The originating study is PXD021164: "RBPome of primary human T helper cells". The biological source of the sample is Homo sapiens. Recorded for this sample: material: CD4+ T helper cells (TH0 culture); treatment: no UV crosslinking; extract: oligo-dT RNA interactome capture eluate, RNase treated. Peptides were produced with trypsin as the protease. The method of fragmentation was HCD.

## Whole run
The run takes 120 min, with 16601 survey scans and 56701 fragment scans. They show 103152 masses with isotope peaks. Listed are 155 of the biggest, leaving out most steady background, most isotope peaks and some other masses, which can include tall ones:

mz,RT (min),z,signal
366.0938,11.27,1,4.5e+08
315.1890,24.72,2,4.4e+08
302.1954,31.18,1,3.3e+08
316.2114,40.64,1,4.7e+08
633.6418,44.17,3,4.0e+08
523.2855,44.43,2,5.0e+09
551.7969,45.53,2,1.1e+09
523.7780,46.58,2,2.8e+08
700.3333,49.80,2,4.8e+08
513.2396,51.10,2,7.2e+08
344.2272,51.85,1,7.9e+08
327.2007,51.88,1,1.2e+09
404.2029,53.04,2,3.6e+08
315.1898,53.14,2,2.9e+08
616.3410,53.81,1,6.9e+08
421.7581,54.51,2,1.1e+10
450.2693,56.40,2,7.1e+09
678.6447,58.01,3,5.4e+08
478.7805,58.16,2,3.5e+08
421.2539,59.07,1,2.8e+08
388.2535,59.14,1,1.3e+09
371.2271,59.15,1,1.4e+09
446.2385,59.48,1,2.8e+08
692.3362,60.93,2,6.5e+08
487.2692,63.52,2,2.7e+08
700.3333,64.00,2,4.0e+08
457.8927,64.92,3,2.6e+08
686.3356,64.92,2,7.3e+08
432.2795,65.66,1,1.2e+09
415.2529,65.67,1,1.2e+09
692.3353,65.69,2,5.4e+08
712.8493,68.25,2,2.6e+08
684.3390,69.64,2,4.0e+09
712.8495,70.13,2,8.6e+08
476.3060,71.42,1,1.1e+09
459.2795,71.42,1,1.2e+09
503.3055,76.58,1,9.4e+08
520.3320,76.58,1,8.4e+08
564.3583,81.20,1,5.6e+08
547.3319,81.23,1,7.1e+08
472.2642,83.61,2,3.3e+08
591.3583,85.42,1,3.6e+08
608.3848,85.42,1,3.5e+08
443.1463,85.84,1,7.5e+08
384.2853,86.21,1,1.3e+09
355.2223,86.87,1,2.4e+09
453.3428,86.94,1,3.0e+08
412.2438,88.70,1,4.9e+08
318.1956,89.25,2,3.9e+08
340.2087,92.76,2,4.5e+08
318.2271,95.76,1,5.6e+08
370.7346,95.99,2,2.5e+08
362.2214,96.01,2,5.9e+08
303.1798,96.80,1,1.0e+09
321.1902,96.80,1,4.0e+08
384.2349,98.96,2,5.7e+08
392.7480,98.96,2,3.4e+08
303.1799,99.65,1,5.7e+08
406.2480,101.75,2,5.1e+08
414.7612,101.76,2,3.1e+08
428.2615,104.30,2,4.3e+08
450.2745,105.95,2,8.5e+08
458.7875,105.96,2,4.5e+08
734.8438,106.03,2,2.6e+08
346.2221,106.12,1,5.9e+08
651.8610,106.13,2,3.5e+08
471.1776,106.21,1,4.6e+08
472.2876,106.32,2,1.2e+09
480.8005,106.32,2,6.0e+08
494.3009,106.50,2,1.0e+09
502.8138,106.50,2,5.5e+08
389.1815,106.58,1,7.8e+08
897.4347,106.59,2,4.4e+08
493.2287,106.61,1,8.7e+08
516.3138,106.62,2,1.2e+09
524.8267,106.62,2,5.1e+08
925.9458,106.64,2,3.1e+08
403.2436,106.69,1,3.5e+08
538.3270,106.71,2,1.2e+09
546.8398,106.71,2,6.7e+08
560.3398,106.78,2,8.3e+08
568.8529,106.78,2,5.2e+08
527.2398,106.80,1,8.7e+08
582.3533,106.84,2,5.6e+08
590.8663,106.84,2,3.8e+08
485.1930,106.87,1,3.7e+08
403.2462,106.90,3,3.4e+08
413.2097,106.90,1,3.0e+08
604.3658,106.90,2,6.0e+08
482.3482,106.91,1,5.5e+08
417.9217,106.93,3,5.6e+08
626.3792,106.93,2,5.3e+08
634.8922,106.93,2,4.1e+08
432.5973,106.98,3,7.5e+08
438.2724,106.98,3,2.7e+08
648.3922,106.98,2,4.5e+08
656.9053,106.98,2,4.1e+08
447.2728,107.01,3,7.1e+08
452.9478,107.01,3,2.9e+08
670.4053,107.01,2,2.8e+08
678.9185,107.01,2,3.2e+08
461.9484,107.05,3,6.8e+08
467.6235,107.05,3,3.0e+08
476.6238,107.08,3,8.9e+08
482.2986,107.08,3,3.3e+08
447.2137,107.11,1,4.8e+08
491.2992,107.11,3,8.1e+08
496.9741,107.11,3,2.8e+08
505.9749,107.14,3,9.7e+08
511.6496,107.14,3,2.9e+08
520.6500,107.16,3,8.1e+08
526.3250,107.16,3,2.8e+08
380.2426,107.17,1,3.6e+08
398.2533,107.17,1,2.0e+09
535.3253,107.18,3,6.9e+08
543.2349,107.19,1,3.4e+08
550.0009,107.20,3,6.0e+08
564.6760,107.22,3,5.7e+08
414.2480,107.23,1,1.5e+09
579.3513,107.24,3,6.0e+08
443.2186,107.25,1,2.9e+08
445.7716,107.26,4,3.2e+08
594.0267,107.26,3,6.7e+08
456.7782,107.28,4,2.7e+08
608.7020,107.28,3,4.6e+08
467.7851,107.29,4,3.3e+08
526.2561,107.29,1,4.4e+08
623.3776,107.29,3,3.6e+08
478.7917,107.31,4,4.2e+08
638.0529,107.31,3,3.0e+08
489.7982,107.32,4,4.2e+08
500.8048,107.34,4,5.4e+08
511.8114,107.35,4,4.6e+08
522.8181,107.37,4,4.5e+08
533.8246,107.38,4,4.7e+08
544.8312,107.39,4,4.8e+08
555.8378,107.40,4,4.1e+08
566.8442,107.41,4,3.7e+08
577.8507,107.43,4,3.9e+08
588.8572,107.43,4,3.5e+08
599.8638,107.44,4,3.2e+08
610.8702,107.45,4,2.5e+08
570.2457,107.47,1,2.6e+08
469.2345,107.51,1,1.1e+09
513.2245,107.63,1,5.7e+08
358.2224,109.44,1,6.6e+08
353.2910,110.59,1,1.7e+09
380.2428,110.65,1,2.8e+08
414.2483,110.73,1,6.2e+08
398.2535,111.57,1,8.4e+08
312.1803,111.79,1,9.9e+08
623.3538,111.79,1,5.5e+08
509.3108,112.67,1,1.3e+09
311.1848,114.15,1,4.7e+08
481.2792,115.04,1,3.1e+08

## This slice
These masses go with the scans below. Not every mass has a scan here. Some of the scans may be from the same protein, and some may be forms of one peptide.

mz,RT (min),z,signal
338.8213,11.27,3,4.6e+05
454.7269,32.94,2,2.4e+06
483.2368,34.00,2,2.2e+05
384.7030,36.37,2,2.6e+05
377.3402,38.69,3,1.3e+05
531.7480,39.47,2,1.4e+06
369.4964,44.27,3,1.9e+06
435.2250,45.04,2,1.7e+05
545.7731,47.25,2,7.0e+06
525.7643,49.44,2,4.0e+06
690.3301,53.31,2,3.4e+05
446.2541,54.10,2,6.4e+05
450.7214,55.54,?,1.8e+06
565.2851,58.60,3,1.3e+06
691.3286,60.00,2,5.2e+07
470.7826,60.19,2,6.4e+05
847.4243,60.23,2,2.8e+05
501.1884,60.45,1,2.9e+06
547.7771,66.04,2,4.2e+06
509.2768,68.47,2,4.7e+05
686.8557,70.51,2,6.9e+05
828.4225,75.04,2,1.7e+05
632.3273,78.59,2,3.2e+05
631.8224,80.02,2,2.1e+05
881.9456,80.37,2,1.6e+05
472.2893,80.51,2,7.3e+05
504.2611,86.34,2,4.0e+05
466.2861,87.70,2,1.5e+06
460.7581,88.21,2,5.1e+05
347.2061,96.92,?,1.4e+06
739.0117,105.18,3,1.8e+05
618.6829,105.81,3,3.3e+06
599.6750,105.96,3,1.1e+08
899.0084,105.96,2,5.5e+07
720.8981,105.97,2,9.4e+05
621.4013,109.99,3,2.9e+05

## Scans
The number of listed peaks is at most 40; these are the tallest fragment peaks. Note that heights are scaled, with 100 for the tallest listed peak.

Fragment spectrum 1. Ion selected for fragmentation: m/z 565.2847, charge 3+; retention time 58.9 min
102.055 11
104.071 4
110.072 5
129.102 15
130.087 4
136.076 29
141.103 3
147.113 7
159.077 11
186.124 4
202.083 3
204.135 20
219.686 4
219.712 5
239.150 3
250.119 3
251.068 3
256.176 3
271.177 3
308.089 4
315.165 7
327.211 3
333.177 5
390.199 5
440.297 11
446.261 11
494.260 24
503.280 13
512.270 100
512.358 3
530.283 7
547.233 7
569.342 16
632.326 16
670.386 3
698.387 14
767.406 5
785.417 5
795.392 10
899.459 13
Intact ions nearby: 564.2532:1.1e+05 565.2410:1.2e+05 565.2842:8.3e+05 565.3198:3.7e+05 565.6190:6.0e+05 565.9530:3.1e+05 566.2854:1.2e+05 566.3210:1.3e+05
Proposed sequence: VRALEESNYE(+57.02)LEGK (confidence 70%)
Source protein: Keratin, type I cytoskeletal 10 (KRT10, P13645) (or a close relative), a common contaminant, if the peptide is right
Peaks accounted for: imm(E) 102.055 | y1-H2O+ 129.102 | y1-NH3+ 130.087 | imm(Y) 136.076 | y1+ 147.113 | y2-H2O+ 186.124 | internal SN 202.083 | y2+ 204.135 | b2-NH3+ 239.150 | b2+ 256.176 | y3-H2O+ 315.165 | b3+ 327.211 | y3+ 333.177 | b4+ 440.297 | y4+ 446.261 | b5+ 569.342 | y5+ 632.326 | a6+ 670.386 | b6+ 698.387 | b7-H2O+ 767.406 | b7+ 785.417 | y6+ 795.392 | b8+ 899.459

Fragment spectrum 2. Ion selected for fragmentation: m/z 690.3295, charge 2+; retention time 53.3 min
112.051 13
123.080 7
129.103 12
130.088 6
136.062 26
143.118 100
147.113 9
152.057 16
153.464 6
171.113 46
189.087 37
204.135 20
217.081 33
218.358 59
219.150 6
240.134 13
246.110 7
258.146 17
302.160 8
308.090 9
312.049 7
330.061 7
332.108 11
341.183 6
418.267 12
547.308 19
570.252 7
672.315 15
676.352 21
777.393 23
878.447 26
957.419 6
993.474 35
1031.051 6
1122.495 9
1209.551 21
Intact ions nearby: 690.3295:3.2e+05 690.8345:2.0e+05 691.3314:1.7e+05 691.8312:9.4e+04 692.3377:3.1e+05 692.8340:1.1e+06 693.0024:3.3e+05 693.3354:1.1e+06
Proposed sequence: GLSEDTTEE(+57.02)TLK (confidence 40%)
Source protein: Nucleolin (NCL, P19338), if the peptide is right
Peaks accounted for: y1-H2O+ 129.103 | y1-NH3+ 130.088 | a2+ 143.118 | y1+ 147.113 | b2+ 171.113 | internal SE-CO 189.087 | internal SE 217.081 | b3-H2O+ 240.134 | b3+ 258.146 | internal SED 332.108 | y4+ 547.308 | y5+ 676.352 | y6+ 777.393 | y7+ 878.447 | y8+ 993.474 | y10+ 1209.551

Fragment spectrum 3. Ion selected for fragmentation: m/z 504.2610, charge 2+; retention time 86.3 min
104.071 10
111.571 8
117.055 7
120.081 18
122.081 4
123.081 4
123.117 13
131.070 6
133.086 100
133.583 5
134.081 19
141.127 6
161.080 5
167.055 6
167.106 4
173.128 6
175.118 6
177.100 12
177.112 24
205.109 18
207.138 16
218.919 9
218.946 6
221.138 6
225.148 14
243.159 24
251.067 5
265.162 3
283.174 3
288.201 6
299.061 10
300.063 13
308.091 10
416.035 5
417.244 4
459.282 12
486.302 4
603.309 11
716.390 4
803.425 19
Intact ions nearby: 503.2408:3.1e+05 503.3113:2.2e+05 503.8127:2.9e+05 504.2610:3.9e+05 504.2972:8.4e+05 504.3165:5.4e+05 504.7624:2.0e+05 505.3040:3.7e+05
Proposed sequence: GFSLE(+57.02)ELR (confidence 55%); GFSLEE(+57.02)LR (confidence 15%)
Source protein: Large ribosomal subunit protein eL13 (RPL13, P26373), if the peptide is right
Fragments explained for the leading candidate: imm(F) 120.081 | y1+ 175.118 | a2+ 177.100 | y2+ 288.201 | y3+ 417.244 | y4+ 603.309 | y5+ 716.390 | y6+ 803.425

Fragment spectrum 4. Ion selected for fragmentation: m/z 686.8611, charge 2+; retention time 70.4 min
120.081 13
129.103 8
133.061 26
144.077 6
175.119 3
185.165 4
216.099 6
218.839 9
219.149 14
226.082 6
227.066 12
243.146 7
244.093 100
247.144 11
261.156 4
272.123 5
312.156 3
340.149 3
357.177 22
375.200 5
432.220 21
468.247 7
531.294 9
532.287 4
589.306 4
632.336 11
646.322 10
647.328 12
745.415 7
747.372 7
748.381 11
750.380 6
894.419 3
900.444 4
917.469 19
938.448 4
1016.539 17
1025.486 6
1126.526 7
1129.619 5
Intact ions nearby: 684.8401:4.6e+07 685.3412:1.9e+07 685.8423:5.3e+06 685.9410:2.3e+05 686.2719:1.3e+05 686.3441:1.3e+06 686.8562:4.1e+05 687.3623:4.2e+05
Proposed sequence: DQIVD(+57.02)LTVGNNK (confidence 90%)
Source protein: Keratin, type I cytoskeletal 9 (KRT9, P35527) (or a close relative), a common contaminant
Peaks accounted for: y1-H2O+ 129.103 | a2+ 216.099 | b2-H2O+ 226.082 | b2-NH3+ 227.066 | y2-H2O+ 243.146 | b2+ 244.093 | y2+ 261.156 | internal VD(+57.02) 272.123 | b3-NH3+ 340.149 | b3+ 357.177 | y3+ 375.200 | y4+ 432.220 | y5+ 531.294 | y6+ 632.336 | y7+ 745.415 | y8-NH3+ 900.444 | y8+ 917.469 | y9+ 1016.539 | y10+ 1129.619

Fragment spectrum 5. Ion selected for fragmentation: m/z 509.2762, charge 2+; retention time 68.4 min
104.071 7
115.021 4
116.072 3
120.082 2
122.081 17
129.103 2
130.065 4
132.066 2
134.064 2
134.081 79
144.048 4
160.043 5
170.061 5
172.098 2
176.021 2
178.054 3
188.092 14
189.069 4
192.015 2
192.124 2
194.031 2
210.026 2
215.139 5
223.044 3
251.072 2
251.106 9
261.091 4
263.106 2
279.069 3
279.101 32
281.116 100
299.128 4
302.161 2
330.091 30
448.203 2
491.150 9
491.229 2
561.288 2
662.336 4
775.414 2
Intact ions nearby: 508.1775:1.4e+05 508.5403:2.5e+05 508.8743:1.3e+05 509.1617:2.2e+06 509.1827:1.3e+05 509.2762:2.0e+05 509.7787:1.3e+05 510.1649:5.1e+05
Proposed sequence: ELLTLDE(+57.02)K (confidence 20%); ELLTLD(+57.02)EK (confidence 15%)
Source protein: Small ribosomal subunit protein uS4 (RPS9, P46781), if the peptide is right
Fragments explained for the leading candidate: y1-H2O+ 129.103 | a2+ 215.139 | y3+ 448.203 | y4+ 561.288 | y5+ 662.336 | y6+ 775.414

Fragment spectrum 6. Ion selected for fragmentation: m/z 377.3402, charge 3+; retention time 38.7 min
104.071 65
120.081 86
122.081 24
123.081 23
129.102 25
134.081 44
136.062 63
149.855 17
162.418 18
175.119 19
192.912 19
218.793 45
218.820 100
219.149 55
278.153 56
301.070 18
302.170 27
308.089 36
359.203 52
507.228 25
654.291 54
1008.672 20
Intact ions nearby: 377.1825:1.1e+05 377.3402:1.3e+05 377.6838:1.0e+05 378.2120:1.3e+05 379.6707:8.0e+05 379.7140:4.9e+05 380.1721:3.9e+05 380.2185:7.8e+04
Proposed sequence: unidentified

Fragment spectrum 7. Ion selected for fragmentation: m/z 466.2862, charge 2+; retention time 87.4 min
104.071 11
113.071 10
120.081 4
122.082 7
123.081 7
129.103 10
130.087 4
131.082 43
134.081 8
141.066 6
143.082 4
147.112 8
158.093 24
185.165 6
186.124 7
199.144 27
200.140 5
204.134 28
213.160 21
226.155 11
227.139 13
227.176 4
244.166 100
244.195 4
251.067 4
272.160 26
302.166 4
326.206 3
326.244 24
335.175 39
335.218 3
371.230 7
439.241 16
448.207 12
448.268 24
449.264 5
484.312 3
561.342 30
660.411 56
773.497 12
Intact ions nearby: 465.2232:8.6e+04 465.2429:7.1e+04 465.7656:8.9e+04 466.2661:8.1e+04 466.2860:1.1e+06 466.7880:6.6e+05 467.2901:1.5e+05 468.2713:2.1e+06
Proposed sequence: (+57.02)-TLVLLMGK (confidence 85%)
Source protein: Profilin-1 (PFN1, P07737)
Peaks accounted for: y1-H2O+ 129.103 | y1-NH3+ 130.087 | a1+ 131.082 | y1+ 147.112 | internal LV-CO 185.165 | y2-H2O+ 186.124 | y2+ 204.134 | internal LV 213.160 | internal LL 227.176 | a2+ 244.166 | b2+ 272.160 | internal LVL 326.244 | y3+ 335.175 | b3+ 371.230 | b4+ 484.312 | y5+ 561.342 | y6+ 660.411 | y7+ 773.497

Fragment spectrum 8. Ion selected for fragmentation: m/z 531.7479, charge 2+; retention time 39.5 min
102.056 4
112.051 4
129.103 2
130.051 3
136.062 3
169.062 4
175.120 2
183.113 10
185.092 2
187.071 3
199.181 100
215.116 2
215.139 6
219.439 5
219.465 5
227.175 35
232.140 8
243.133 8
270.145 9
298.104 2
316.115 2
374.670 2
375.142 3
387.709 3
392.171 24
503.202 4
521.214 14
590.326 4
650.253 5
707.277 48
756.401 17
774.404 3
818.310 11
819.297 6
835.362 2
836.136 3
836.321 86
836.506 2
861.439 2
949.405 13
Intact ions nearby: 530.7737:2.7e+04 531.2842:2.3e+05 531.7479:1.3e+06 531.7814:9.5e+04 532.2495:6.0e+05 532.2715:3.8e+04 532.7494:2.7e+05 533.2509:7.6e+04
Proposed sequence: unassigned

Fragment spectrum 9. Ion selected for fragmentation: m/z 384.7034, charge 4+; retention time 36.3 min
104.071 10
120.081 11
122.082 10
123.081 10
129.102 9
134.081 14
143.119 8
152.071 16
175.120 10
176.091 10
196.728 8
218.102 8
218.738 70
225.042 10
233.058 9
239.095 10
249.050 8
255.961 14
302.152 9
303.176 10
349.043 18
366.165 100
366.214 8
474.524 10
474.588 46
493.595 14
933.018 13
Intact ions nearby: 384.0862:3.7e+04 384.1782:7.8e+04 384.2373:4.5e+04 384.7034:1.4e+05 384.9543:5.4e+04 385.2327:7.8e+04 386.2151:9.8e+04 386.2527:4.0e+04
Proposed sequence: no reliable match

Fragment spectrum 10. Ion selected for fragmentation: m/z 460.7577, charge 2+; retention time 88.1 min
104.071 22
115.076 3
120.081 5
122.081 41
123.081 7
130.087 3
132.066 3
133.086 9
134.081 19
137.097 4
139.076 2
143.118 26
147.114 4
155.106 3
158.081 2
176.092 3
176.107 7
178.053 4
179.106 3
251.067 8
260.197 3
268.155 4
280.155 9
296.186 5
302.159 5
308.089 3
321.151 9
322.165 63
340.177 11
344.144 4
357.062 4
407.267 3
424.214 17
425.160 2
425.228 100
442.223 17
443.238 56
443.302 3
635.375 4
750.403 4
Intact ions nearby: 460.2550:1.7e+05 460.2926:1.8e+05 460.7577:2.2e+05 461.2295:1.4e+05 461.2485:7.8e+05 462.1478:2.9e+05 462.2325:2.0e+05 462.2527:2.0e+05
Proposed sequence: (+57.02)-LDDLFLK (confidence 40%)
Source protein: Leucine-rich PPR motif-containing protein, mitochondrial (LRPPRC, P42704), if the peptide is right
Peaks accounted for: imm(F) 120.081 | y1-NH3+ 130.087 | a1+ 143.118 | y1+ 147.114 | y2+ 260.197 | y3+ 407.267 | y5+ 635.375 | y6+ 750.403

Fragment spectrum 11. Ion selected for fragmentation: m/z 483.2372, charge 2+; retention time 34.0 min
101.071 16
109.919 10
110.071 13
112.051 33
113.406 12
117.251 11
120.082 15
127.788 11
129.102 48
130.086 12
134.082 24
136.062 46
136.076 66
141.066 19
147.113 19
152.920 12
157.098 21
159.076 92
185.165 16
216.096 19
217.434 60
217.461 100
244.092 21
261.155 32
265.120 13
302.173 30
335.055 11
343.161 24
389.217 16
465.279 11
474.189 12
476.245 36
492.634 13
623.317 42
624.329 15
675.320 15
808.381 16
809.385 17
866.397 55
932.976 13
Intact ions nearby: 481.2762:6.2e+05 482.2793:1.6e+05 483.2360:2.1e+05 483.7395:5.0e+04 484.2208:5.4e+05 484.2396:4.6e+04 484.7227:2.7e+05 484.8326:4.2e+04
Proposed sequence: VGE(+57.02)FSGANK (confidence 85%)
Source protein: Thioredoxin (TXN, P10599)
Peaks accounted for: imm(F) 120.082 | a2+ 129.102 | y1-NH3+ 130.086 | y1+ 147.113 | b2+ 157.098 | y2+ 261.155 | b3+ 343.161 | y4+ 389.217 | y5+ 476.245 | y6+ 623.317 | y7+ 809.385 | y8+ 866.397

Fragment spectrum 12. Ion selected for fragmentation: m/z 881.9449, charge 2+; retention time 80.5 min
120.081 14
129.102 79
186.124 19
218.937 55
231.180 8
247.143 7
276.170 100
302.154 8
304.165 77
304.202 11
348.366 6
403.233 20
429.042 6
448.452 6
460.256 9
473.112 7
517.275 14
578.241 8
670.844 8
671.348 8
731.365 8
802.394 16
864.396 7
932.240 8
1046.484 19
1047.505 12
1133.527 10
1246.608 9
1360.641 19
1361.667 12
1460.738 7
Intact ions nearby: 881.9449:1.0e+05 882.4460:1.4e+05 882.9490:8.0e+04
Proposed sequence: (+57.02)-VFVGGLSPDTSEEQIK (confidence 40%)
Source protein: Heterogeneous nuclear ribonucleoprotein D-like (HNRNPDL, O14979), if the peptide is right
Peaks accounted for: imm(F) 120.081 | a1+ 129.102 | internal FV 247.143 | a2+ 276.170 | b2+ 304.165 | b3+ 403.233 | b4+ 460.256 | b5+ 517.275 | y9+ 1046.484 | y10+ 1133.527 | b12+ 1246.608 | y13+ 1360.641

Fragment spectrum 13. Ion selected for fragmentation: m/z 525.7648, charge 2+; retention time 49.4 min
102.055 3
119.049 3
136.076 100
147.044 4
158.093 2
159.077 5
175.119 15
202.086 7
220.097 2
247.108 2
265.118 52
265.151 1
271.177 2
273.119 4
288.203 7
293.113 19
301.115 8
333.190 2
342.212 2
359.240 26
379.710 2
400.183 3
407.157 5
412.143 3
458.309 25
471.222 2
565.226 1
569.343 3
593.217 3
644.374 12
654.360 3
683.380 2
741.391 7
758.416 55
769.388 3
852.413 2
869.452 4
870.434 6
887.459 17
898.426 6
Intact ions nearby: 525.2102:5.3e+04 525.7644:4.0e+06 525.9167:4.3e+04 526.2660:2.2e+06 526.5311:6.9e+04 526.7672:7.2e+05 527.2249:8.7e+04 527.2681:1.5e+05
Proposed sequence: YENE(+57.02)VALR (confidence 90%)
Source protein: Keratin, type I cytoskeletal 10 (KRT10, P13645) (or a close relative), a common contaminant
Peaks accounted for: imm(E) 102.055 | imm(Y) 136.076 | y1-NH3+ 158.093 | y1+ 175.119 | a2+ 265.118 | y2-NH3+ 271.177 | internal NE(+57.02)-CO 273.119 | y2+ 288.203 | b2+ 293.113 | internal NE(+57.02) 301.115 | y3-NH3+ 342.212 | y3+ 359.240 | y6++ 379.710 | internal NE(+57.02)V 400.183 | b3+ 407.157 | y4+ 458.309 | internal NE(+57.02)VA 471.222 | a4+ 565.226 | b4+ 593.217 | y5+ 644.374 | y6-NH3+ 741.391 | y6+ 758.416 | y7-H2O+ 869.452 | y7-NH3+ 870.434 | y7+ 887.459

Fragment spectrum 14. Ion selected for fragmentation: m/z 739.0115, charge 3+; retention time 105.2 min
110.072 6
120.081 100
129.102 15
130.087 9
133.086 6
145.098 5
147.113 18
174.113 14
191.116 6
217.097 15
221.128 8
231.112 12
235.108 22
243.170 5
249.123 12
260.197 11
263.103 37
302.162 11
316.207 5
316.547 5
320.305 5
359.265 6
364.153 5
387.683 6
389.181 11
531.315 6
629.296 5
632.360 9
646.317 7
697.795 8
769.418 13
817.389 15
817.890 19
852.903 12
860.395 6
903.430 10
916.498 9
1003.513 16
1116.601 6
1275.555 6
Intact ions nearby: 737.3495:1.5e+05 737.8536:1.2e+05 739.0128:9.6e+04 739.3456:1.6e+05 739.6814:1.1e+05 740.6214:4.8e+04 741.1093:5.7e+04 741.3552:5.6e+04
Proposed sequence: FDFTASGEDELSFHTGDVLK (confidence 99%)
Source protein: GRB2-related adapter protein 2 (GRAP2, O75791)
Peaks accounted for: imm(H) 110.072 | imm(F) 120.081 | y1-H2O+ 129.102 | y1-NH3+ 130.087 | y1+ 147.113 | internal FT-CO 221.128 | internal FT-H2O 231.112 | a2+ 235.108 | y2-NH3+ 243.170 | internal FT 249.123 | y2+ 260.197 | b2+ 263.103 | y3+ 359.265 | internal DFT 364.153 | y5+ 531.315 | y6+ 632.360 | y7+ 769.418 | y15++ 817.389 | y15++ isotope 817.890 | y16++ 852.903 | y17++ 903.430 | y8+ 916.498 | y9+ 1003.513 | y10+ 1116.601

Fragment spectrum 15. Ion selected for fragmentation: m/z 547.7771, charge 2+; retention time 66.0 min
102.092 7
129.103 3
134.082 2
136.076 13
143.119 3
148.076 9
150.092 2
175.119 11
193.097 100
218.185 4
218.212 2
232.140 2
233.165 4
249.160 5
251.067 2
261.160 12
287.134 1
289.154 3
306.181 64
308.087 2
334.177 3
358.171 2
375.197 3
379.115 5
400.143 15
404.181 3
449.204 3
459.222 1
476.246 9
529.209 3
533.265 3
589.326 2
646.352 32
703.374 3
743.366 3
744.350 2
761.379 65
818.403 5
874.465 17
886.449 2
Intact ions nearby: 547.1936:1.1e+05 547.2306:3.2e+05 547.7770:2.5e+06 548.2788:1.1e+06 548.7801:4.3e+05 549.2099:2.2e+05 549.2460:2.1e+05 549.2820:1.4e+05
Proposed sequence: (+57.02)-YLDGLTAER (confidence 85%)
Source protein: Keratin, type II cytoskeletal 2 epidermal (KRT2, P35908) (or a close relative), a common contaminant
Peaks accounted for: imm(Y) 136.076 | y1+ 175.119 | a1+ 193.097 | y2-NH3+ 287.134 | a2+ 306.181 | b2+ 334.177 | y3-NH3+ 358.171 | y3+ 375.197 | b3+ 449.204 | y4-NH3+ 459.222 | y4+ 476.246 | y5+ 589.326 | y6+ 646.352 | y7-H2O+ 743.366 | y7-NH3+ 744.350 | y7+ 761.379 | y8+ 874.465

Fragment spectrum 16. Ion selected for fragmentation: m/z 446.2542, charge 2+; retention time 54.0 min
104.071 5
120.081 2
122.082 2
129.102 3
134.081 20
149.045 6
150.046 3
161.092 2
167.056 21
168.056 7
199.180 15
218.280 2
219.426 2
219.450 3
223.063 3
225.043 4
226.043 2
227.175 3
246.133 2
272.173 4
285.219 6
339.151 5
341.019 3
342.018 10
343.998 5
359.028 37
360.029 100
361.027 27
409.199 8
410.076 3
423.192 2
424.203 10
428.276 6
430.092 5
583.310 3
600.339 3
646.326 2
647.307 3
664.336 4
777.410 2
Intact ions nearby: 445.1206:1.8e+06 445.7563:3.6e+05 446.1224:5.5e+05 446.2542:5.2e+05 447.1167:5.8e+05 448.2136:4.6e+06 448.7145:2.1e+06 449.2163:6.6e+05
Proposed sequence: LLQLM(+15.99)EK via the M+1 peak (confidence 50%)
Source protein: Granzyme A (GZMA, P12544), if the peptide is right
Peaks accounted for: y1-H2O+ 129.102 | a2+ 199.180 | b2+ 227.175 | y3+ 423.192 | y5-CH4SO+ 600.339 | y5-H2O+ 646.326 | y5-NH3+ 647.307 | y5+ 664.336 | y6+ 777.410

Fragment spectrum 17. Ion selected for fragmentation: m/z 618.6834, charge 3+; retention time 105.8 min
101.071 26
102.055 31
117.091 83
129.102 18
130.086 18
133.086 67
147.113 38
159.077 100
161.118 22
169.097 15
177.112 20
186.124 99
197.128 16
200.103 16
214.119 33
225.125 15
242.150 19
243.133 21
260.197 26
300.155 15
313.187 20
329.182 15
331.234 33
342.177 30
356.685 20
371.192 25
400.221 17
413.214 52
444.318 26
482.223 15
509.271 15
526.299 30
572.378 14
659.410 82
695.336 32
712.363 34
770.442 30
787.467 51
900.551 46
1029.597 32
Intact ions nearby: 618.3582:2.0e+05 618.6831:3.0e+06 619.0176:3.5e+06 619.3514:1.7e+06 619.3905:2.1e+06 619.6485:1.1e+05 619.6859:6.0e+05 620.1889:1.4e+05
Proposed sequence: NVQALE(+57.02)IELQSQLALK (confidence 90%)
Source protein: Keratin, type I cytoskeletal 10 (KRT10, P13645) (or a close relative), a common contaminant
Peaks accounted for: imm(Q) 101.071 | imm(E) 102.055 | y1-H2O+ 129.102 | y1-NH3+ 130.086 | y1+ 147.113 | a2+ 186.124 | internal QA 200.103 | b2+ 214.119 | internal IE-H2O 225.125 | internal LQ 242.150 | internal IE 243.133 | y2+ 260.197 | internal LE(+57.02) 300.155 | internal QAL 313.187 | internal LQS 329.182 | y3+ 331.234 | b3+ 342.177 | internal ALE(+57.02) 371.192 | internal SQLA 400.221 | b4+ 413.214 | y4+ 444.318 | b5-NH3+ 509.271 | b5+ 526.299 | y5+ 572.378 | y6+ 659.410 | b6-NH3+ 695.336 | b6+ 712.363 | y7-NH3+ 770.442 | y7+ 787.467 | y8+ 900.551 | y9+ 1029.597

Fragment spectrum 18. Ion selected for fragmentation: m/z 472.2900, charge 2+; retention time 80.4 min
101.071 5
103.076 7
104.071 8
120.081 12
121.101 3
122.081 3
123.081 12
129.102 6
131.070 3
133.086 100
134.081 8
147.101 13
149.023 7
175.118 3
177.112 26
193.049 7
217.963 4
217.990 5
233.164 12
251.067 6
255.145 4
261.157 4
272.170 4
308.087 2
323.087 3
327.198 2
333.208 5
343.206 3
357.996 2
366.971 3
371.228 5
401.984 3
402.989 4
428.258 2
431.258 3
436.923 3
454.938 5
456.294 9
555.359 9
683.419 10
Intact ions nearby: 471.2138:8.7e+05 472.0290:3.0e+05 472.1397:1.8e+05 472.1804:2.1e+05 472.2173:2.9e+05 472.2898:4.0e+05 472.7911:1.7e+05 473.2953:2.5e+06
Proposed sequence: LFQVLAPR (confidence 99%)
Source protein: Large ribosomal subunit protein bL17m (MRPL17, Q9NRX2)
Peaks accounted for: imm(Q) 101.071 | imm(F) 120.081 | y1+ 175.118 | a2+ 233.164 | y2-NH3+ 255.145 | b2+ 261.157 | y2+ 272.170 | y3+ 343.206 | y4+ 456.294 | y5+ 555.359 | y6+ 683.419

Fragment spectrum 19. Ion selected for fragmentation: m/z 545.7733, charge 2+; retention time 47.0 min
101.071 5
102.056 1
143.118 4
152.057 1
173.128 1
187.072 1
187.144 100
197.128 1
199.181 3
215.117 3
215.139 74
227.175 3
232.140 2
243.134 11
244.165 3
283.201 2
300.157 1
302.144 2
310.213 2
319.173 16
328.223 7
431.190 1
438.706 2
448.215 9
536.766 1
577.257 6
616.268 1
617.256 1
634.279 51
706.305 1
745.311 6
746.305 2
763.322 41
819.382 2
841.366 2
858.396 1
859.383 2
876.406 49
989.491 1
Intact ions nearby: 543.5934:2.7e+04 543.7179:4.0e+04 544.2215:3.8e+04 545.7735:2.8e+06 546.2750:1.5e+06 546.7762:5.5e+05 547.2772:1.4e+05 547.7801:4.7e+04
Proposed sequence: unknown

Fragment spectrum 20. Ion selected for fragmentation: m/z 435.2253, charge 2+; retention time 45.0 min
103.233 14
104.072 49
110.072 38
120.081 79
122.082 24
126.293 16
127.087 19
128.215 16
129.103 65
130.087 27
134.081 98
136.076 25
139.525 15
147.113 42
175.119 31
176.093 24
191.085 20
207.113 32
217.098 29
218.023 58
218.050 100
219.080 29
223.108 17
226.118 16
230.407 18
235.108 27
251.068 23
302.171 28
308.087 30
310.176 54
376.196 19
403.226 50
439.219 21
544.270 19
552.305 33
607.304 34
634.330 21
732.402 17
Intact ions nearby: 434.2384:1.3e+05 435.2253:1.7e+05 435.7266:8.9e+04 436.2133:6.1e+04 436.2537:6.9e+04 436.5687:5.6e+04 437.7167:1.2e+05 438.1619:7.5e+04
Proposed sequence: M(+15.99)AVIEYK (confidence 90%)
Source protein: Large ribosomal subunit protein bL17m (MRPL17, Q9NRX2)
Peaks accounted for: y1-H2O+ 129.103 | y1-NH3+ 130.087 | imm(Y) 136.076 | y1+ 147.113 | a2+ 191.085 | b2+ 219.080 | y2+ 310.176 | precursor-CH4SO++ 403.226 | y3+ 439.219 | y4+ 552.305

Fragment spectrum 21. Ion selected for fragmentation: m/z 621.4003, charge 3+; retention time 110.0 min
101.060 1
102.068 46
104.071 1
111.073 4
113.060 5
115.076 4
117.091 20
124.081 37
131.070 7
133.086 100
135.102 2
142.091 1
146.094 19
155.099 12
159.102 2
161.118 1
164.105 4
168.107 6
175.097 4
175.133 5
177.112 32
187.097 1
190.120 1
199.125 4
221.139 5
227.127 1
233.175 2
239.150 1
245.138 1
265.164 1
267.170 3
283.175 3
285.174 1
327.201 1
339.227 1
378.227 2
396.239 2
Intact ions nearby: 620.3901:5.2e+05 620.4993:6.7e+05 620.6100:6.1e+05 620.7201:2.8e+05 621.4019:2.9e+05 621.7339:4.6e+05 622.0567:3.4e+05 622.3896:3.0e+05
Proposed sequence: unknown

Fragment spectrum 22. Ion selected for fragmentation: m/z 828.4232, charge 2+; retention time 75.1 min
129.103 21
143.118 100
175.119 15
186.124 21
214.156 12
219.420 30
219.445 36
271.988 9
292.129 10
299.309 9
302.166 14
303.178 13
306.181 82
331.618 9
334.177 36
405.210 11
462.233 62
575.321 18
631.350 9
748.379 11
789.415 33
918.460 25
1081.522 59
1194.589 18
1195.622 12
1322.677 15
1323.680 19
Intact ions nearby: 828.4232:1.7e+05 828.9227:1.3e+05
Proposed sequence: (+57.02)-IYQIYEGTSQIQR (confidence 70%)
Source protein: Medium-chain specific acyl-CoA dehydrogenase, mitochondrial (ACADM, P11310), if the peptide is right
Peaks accounted for: a1+ 143.118 | y1+ 175.119 | internal YQ 292.129 | y2+ 303.178 | a2+ 306.181 | b2+ 334.177 | internal YQI 405.210 | b3+ 462.233 | b4+ 575.321 | y5+ 631.350 | y7+ 789.415 | y8+ 918.460 | y9+ 1081.522 | y10+ 1194.589 | y11+ 1322.677 | y11+ isotope 1323.680

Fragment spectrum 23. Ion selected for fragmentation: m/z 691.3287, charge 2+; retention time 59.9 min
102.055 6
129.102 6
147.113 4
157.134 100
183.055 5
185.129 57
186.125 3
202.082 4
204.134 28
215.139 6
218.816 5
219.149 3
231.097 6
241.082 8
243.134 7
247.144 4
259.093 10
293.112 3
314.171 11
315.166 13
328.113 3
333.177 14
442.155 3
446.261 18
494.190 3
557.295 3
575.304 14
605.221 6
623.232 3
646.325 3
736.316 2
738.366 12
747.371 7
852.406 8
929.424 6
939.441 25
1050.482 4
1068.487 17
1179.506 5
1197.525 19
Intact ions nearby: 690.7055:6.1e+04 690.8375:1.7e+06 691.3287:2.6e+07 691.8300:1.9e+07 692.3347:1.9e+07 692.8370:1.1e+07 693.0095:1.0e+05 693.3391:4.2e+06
Proposed sequence: ALEESNYELEGK (confidence 99%)
Source protein: Keratin, type I cytoskeletal 10 (KRT10, P13645) (or a close relative), a common contaminant
Peaks accounted for: imm(E) 102.055 | y1-H2O+ 129.102 | y1+ 147.113 | a2+ 157.134 | b2+ 185.129 | y2-H2O+ 186.125 | internal SN 202.082 | y2+ 204.134 | internal LE-CO 215.139 | internal EE-CO 231.097 | internal EE-H2O 241.082 | internal LE 243.134 | internal EE 259.093 | internal YE 293.112 | b3+ 314.171 | y3-H2O+ 315.166 | y3+ 333.177 | y4+ 446.261 | internal ESNY 494.190 | y5-H2O+ 557.295 | y5+ 575.304 | y6+ 738.366 | y7+ 852.406 | y8+ 939.441 | y9-H2O+ 1050.482 | y9+ 1068.487 | y10-H2O+ 1179.506 | y10+ 1197.525

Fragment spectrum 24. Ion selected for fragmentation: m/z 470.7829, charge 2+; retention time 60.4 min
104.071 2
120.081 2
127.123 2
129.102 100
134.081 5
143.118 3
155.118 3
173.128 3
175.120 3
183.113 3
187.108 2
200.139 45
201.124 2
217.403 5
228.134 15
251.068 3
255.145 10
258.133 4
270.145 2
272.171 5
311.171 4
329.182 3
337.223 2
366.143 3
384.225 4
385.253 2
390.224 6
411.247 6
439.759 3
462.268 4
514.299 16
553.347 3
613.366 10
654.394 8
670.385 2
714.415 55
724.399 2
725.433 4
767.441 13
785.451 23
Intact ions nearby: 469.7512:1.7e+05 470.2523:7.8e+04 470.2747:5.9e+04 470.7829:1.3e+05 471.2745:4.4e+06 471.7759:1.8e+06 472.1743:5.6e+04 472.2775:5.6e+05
Proposed sequence: no confident match

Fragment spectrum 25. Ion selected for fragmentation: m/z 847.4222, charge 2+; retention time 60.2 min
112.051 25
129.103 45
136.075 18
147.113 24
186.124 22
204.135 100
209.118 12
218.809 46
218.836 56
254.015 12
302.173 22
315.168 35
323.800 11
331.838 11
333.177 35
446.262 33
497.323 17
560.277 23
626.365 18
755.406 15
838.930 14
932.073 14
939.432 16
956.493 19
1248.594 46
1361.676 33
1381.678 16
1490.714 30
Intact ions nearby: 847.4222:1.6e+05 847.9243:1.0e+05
Relative to scan 23, the neutral mass is about 312.19 Da heavier. Shared peaks include scan 23's y1+, y2+, y3+ and y4+. Shifted by that mass: scan 23's b2+ to 497.323 (b4+ here), b3+ to 626.365 (b5+ here).
Proposed sequence: (+57.02)-VRALEESNYELEGK (confidence 55%)
Source protein: Keratin, type I cytoskeletal 10 (KRT10, P13645) (or a close relative), a common contaminant, if the peptide is right
Peaks accounted for: a1+ 129.103 | imm(Y) 136.075 | y1+ 147.113 | y2-H2O+ 186.124 | y2+ 204.135 | y3-H2O+ 315.168 | y3+ 333.177 | y4+ 446.262 | b4+ 497.323 | b9++ 560.277 | b5+ 626.365 | b6+ 755.406 | b8+ 956.493 | b10+ 1248.594 | b11+ 1361.676 | b12+ 1490.714

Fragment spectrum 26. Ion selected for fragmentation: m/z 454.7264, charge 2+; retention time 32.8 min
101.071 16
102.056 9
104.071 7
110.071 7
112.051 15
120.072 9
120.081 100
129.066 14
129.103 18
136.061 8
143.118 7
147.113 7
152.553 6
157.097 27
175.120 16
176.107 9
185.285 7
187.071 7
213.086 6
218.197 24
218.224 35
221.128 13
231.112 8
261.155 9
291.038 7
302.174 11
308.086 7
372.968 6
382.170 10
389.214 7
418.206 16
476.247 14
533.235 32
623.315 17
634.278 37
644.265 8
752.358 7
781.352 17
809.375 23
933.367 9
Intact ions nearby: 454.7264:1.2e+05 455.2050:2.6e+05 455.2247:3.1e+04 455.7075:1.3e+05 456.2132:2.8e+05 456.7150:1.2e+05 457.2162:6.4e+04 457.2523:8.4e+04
Against scan 11, this peptide measures about 57.02 Da lighter. Recurring here: scan 11's b2+, y1+, y2+, y4+, y5+ and y6+. Shifted by that mass: that scan's y7+ to 752.358, y8+ to 809.375.
Proposed sequence: VGEFSGANK (confidence 99%)
Source protein: Thioredoxin (TXN, P10599)
Peaks accounted for: imm(E) 102.056 | imm(F) 120.081 | a2+ 129.103 | y1+ 147.113 | b2+ 157.097 | y2+ 261.155 | y4+ 389.214 | y5+ 476.247 | y6+ 623.315 | y7+ 752.358 | y8+ 809.375

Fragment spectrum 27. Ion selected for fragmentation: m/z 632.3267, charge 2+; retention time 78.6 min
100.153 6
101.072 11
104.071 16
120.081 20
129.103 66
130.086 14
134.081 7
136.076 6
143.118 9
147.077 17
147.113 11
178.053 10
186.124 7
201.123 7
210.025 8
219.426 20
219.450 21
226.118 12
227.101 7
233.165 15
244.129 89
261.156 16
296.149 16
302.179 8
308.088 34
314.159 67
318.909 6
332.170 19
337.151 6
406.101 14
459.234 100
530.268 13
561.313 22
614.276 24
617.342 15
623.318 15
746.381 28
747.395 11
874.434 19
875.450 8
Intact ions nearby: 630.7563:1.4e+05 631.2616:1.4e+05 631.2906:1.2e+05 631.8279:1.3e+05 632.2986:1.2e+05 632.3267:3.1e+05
Proposed sequence: unidentified

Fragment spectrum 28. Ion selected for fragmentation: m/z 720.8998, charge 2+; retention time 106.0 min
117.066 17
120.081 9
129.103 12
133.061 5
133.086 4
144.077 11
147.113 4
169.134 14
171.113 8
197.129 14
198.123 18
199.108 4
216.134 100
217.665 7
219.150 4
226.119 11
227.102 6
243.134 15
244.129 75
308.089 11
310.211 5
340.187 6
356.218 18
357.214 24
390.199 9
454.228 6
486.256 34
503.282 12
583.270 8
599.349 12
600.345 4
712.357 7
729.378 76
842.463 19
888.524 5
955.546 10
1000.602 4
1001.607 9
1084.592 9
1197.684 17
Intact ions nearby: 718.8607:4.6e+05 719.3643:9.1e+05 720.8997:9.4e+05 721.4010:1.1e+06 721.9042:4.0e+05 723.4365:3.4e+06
Proposed sequence: (+57.02)-SVLELIPELNEK (confidence 65%)
Source protein: Leucine-rich PPR motif-containing protein, mitochondrial (LRPPRC, P42704), if the peptide is right
Peaks accounted for: a1+ 117.066 | y1-H2O+ 129.103 | y1+ 147.113 | internal PE-CO 199.108 | a2+ 216.134 | b2-H2O+ 226.119 | internal PE 227.102 | internal LE 243.134 | b2+ 244.129 | internal IPE 340.187 | internal LEL 356.218 | b3+ 357.214 | y3+ 390.199 | internal PELN 454.228 | b4+ 486.256 | y4+ 503.282 | internal PELNE 583.270 | y6-NH3+ 712.357 | y6+ 729.378 | y7+ 842.463 | y8+ 955.546 | y9+ 1084.592 | y10+ 1197.684

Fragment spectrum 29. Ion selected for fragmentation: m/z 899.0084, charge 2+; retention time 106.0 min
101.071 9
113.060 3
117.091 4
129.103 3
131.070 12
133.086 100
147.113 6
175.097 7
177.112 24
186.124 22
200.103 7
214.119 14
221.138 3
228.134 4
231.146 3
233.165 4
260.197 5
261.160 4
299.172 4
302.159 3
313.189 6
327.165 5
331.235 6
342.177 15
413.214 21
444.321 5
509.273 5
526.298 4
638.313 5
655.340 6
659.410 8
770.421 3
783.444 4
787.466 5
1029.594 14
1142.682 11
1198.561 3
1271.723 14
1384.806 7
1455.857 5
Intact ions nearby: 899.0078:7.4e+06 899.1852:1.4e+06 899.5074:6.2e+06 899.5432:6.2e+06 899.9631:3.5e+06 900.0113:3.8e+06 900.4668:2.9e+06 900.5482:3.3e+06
Compared with scan 17, the neutral mass is about 57.03 Da lighter. The peaks in common include that scan's b5+, y1+, y2+, y3+, y4+, y6+, y7+ and y9+. Shifted by that mass: that scan's b6+ to 655.340.
Proposed sequence: NVQALEIELQSQLALK (confidence 99%)
Source protein: Keratin, type I cytoskeletal 10 (KRT10, P13645) (or a close relative), a common contaminant
Peaks accounted for: imm(Q) 101.071 | y1-H2O+ 129.103 | y1+ 147.113 | a2+ 186.124 | internal QA 200.103 | b2+ 214.119 | internal VQ 228.134 | y2+ 260.197 | internal VQA 299.172 | internal QAL 313.189 | y3+ 331.235 | b3+ 342.177 | b4+ 413.214 | y4+ 444.321 | b5-NH3+ 509.273 | b5+ 526.298 | b6-NH3+ 638.313 | b6+ 655.340 | y6+ 659.410 | y14-H2O++ 783.444 | y7+ 787.466 | y9+ 1029.594 | y10+ 1142.682 | y11+ 1271.723 | y12+ 1384.806

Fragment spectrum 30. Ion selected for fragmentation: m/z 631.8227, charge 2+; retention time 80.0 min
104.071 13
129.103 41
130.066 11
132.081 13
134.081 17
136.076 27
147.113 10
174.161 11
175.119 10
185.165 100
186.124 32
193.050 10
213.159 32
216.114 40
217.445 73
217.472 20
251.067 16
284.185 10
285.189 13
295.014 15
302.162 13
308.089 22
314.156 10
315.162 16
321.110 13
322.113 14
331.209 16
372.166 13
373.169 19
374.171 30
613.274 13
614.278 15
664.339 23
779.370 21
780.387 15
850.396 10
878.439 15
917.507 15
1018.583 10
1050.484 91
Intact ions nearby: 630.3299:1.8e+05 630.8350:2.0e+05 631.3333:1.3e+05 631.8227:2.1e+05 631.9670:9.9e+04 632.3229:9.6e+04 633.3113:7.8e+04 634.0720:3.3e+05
Proposed sequence: LVGDVDFE(+57.02)GVR (confidence 70%)
Source protein: Bifunctional methylenetetrahydrofolate dehydrogenase/cyclohydrolase, mitochondrial (MTHFD2, P13995), if the peptide is right
Peaks accounted for: y1+ 175.119 | a2+ 185.165 | b2+ 213.159 | y3+ 331.209 | y5+ 664.339 | y6+ 779.370 | y7+ 878.439 | y9+ 1050.484

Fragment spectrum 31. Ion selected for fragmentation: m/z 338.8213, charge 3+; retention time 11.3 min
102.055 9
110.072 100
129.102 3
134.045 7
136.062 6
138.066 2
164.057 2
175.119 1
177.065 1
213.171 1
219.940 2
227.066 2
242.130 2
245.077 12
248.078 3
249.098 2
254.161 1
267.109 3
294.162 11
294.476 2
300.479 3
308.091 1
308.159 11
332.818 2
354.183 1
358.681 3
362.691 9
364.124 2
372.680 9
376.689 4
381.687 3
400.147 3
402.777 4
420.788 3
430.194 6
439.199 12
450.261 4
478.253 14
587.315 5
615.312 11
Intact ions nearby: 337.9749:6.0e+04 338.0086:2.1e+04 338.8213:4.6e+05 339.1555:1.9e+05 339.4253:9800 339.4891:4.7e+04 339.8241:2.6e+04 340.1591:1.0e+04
Proposed sequence: HPRSHHED (confidence 98%)
Source protein: Filaggrin (FLG, P20930), a common contaminant
Peaks accounted for: imm(E) 102.055 | imm(H) 110.072 | y1+ 134.045 | y2-H2O+ 245.077 | internal HE-H2O 249.098 | internal PR 254.161 | internal HE 267.109 | b5++ 308.159 | precursor-H2O+++ 332.818 | b6++ 376.689 | y3+ 400.147 | y7-H2O++ 430.194 | y7++ 439.199 | a4+ 450.261 | b4+ 478.253 | a5+ 587.315 | b5+ 615.312

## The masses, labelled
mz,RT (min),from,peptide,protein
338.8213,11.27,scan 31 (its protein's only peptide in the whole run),HPRSHHED,"FLG, a contaminant (rests on one peptide)"
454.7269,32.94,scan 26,VGEFSGANK,TXN
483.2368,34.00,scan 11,VGE(+57.02)FSGANK,TXN
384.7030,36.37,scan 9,unknown,-
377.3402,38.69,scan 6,unknown,-
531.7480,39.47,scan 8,unknown,-
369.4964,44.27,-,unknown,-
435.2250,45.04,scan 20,M(+15.99)AVIEYK,MRPL17
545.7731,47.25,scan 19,unknown,-
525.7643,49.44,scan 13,YENE(+57.02)VALR,"KRT10 (or a close relative), a contaminant"
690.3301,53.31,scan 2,GLSEDTTEE(+57.02)TLK (only a guess),"NCL, if the peptide is right"
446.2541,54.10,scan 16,LLQLM(+15.99)EK via the M+1 peak (uncertain),"GZMA, if the peptide is right"
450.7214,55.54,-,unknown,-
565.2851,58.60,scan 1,VRALEESNYE(+57.02)LEGK (uncertain),"KRT10 (or a close relative), a contaminant, if the peptide is right"
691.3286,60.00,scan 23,ALEESNYELEGK,"KRT10 (or a close relative), a contaminant"
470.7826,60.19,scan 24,unknown,-
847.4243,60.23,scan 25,(+57.02)-VRALEESNYELEGK (uncertain),"KRT10 (or a close relative), a contaminant, if the peptide is right"
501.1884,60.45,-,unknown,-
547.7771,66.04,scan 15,(+57.02)-YLDGLTAER,"KRT2 (or a close relative), a contaminant"
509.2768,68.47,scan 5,ELLTLDE(+57.02)K (only a guess),"RPS9, if the peptide is right"
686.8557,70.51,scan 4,DQIVD(+57.02)LTVGNNK,"KRT9 (or a close relative), a contaminant"
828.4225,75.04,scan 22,(+57.02)-IYQIYEGTSQIQR (uncertain),"ACADM, if the peptide is right"
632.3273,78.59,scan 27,unknown,-
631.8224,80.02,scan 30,LVGDVDFE(+57.02)GVR (uncertain),"MTHFD2, if the peptide is right"
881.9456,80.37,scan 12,(+57.02)-VFVGGLSPDTSEEQIK (only a guess),"HNRNPDL, if the peptide is right"
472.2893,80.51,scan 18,LFQVLAPR,MRPL17
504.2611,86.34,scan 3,GFSLE(+57.02)ELR (uncertain),"RPL13, if the peptide is right"
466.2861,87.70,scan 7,(+57.02)-TLVLLMGK,PFN1
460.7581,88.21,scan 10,(+57.02)-LDDLFLK (only a guess),"LRPPRC, if the peptide is right"
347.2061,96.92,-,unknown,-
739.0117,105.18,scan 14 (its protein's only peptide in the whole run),FDFTASGEDELSFHTGDVLK,GRAP2 (rests on one peptide)
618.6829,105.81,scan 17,NVQALE(+57.02)IELQSQLALK,"KRT10 (or a close relative), a contaminant"
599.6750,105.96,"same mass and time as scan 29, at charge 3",NVQALEIELQSQLALK,"KRT10 (or a close relative), a contaminant"
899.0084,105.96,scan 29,NVQALEIELQSQLALK,"KRT10 (or a close relative), a contaminant"
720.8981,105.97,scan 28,(+57.02)-SVLELIPELNEK (uncertain),"LRPPRC, if the peptide is right"
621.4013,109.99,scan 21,unknown,-

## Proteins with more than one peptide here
- Scans 13, 17, 23 and 29: 3 peptides of Keratin, type I cytoskeletal 10 (KRT10, P13645), a common contaminant. These scans cover residues 166-177, 238-245 and 371-386 of its 584 residues. Scans 1 and 25 may belong here too.
- Scans 18 and 20: 2 peptides of Large ribosomal subunit protein bL17m (MRPL17, Q9NRX2). These scans cover residues 89-96 and 120-126 of its 175 residues.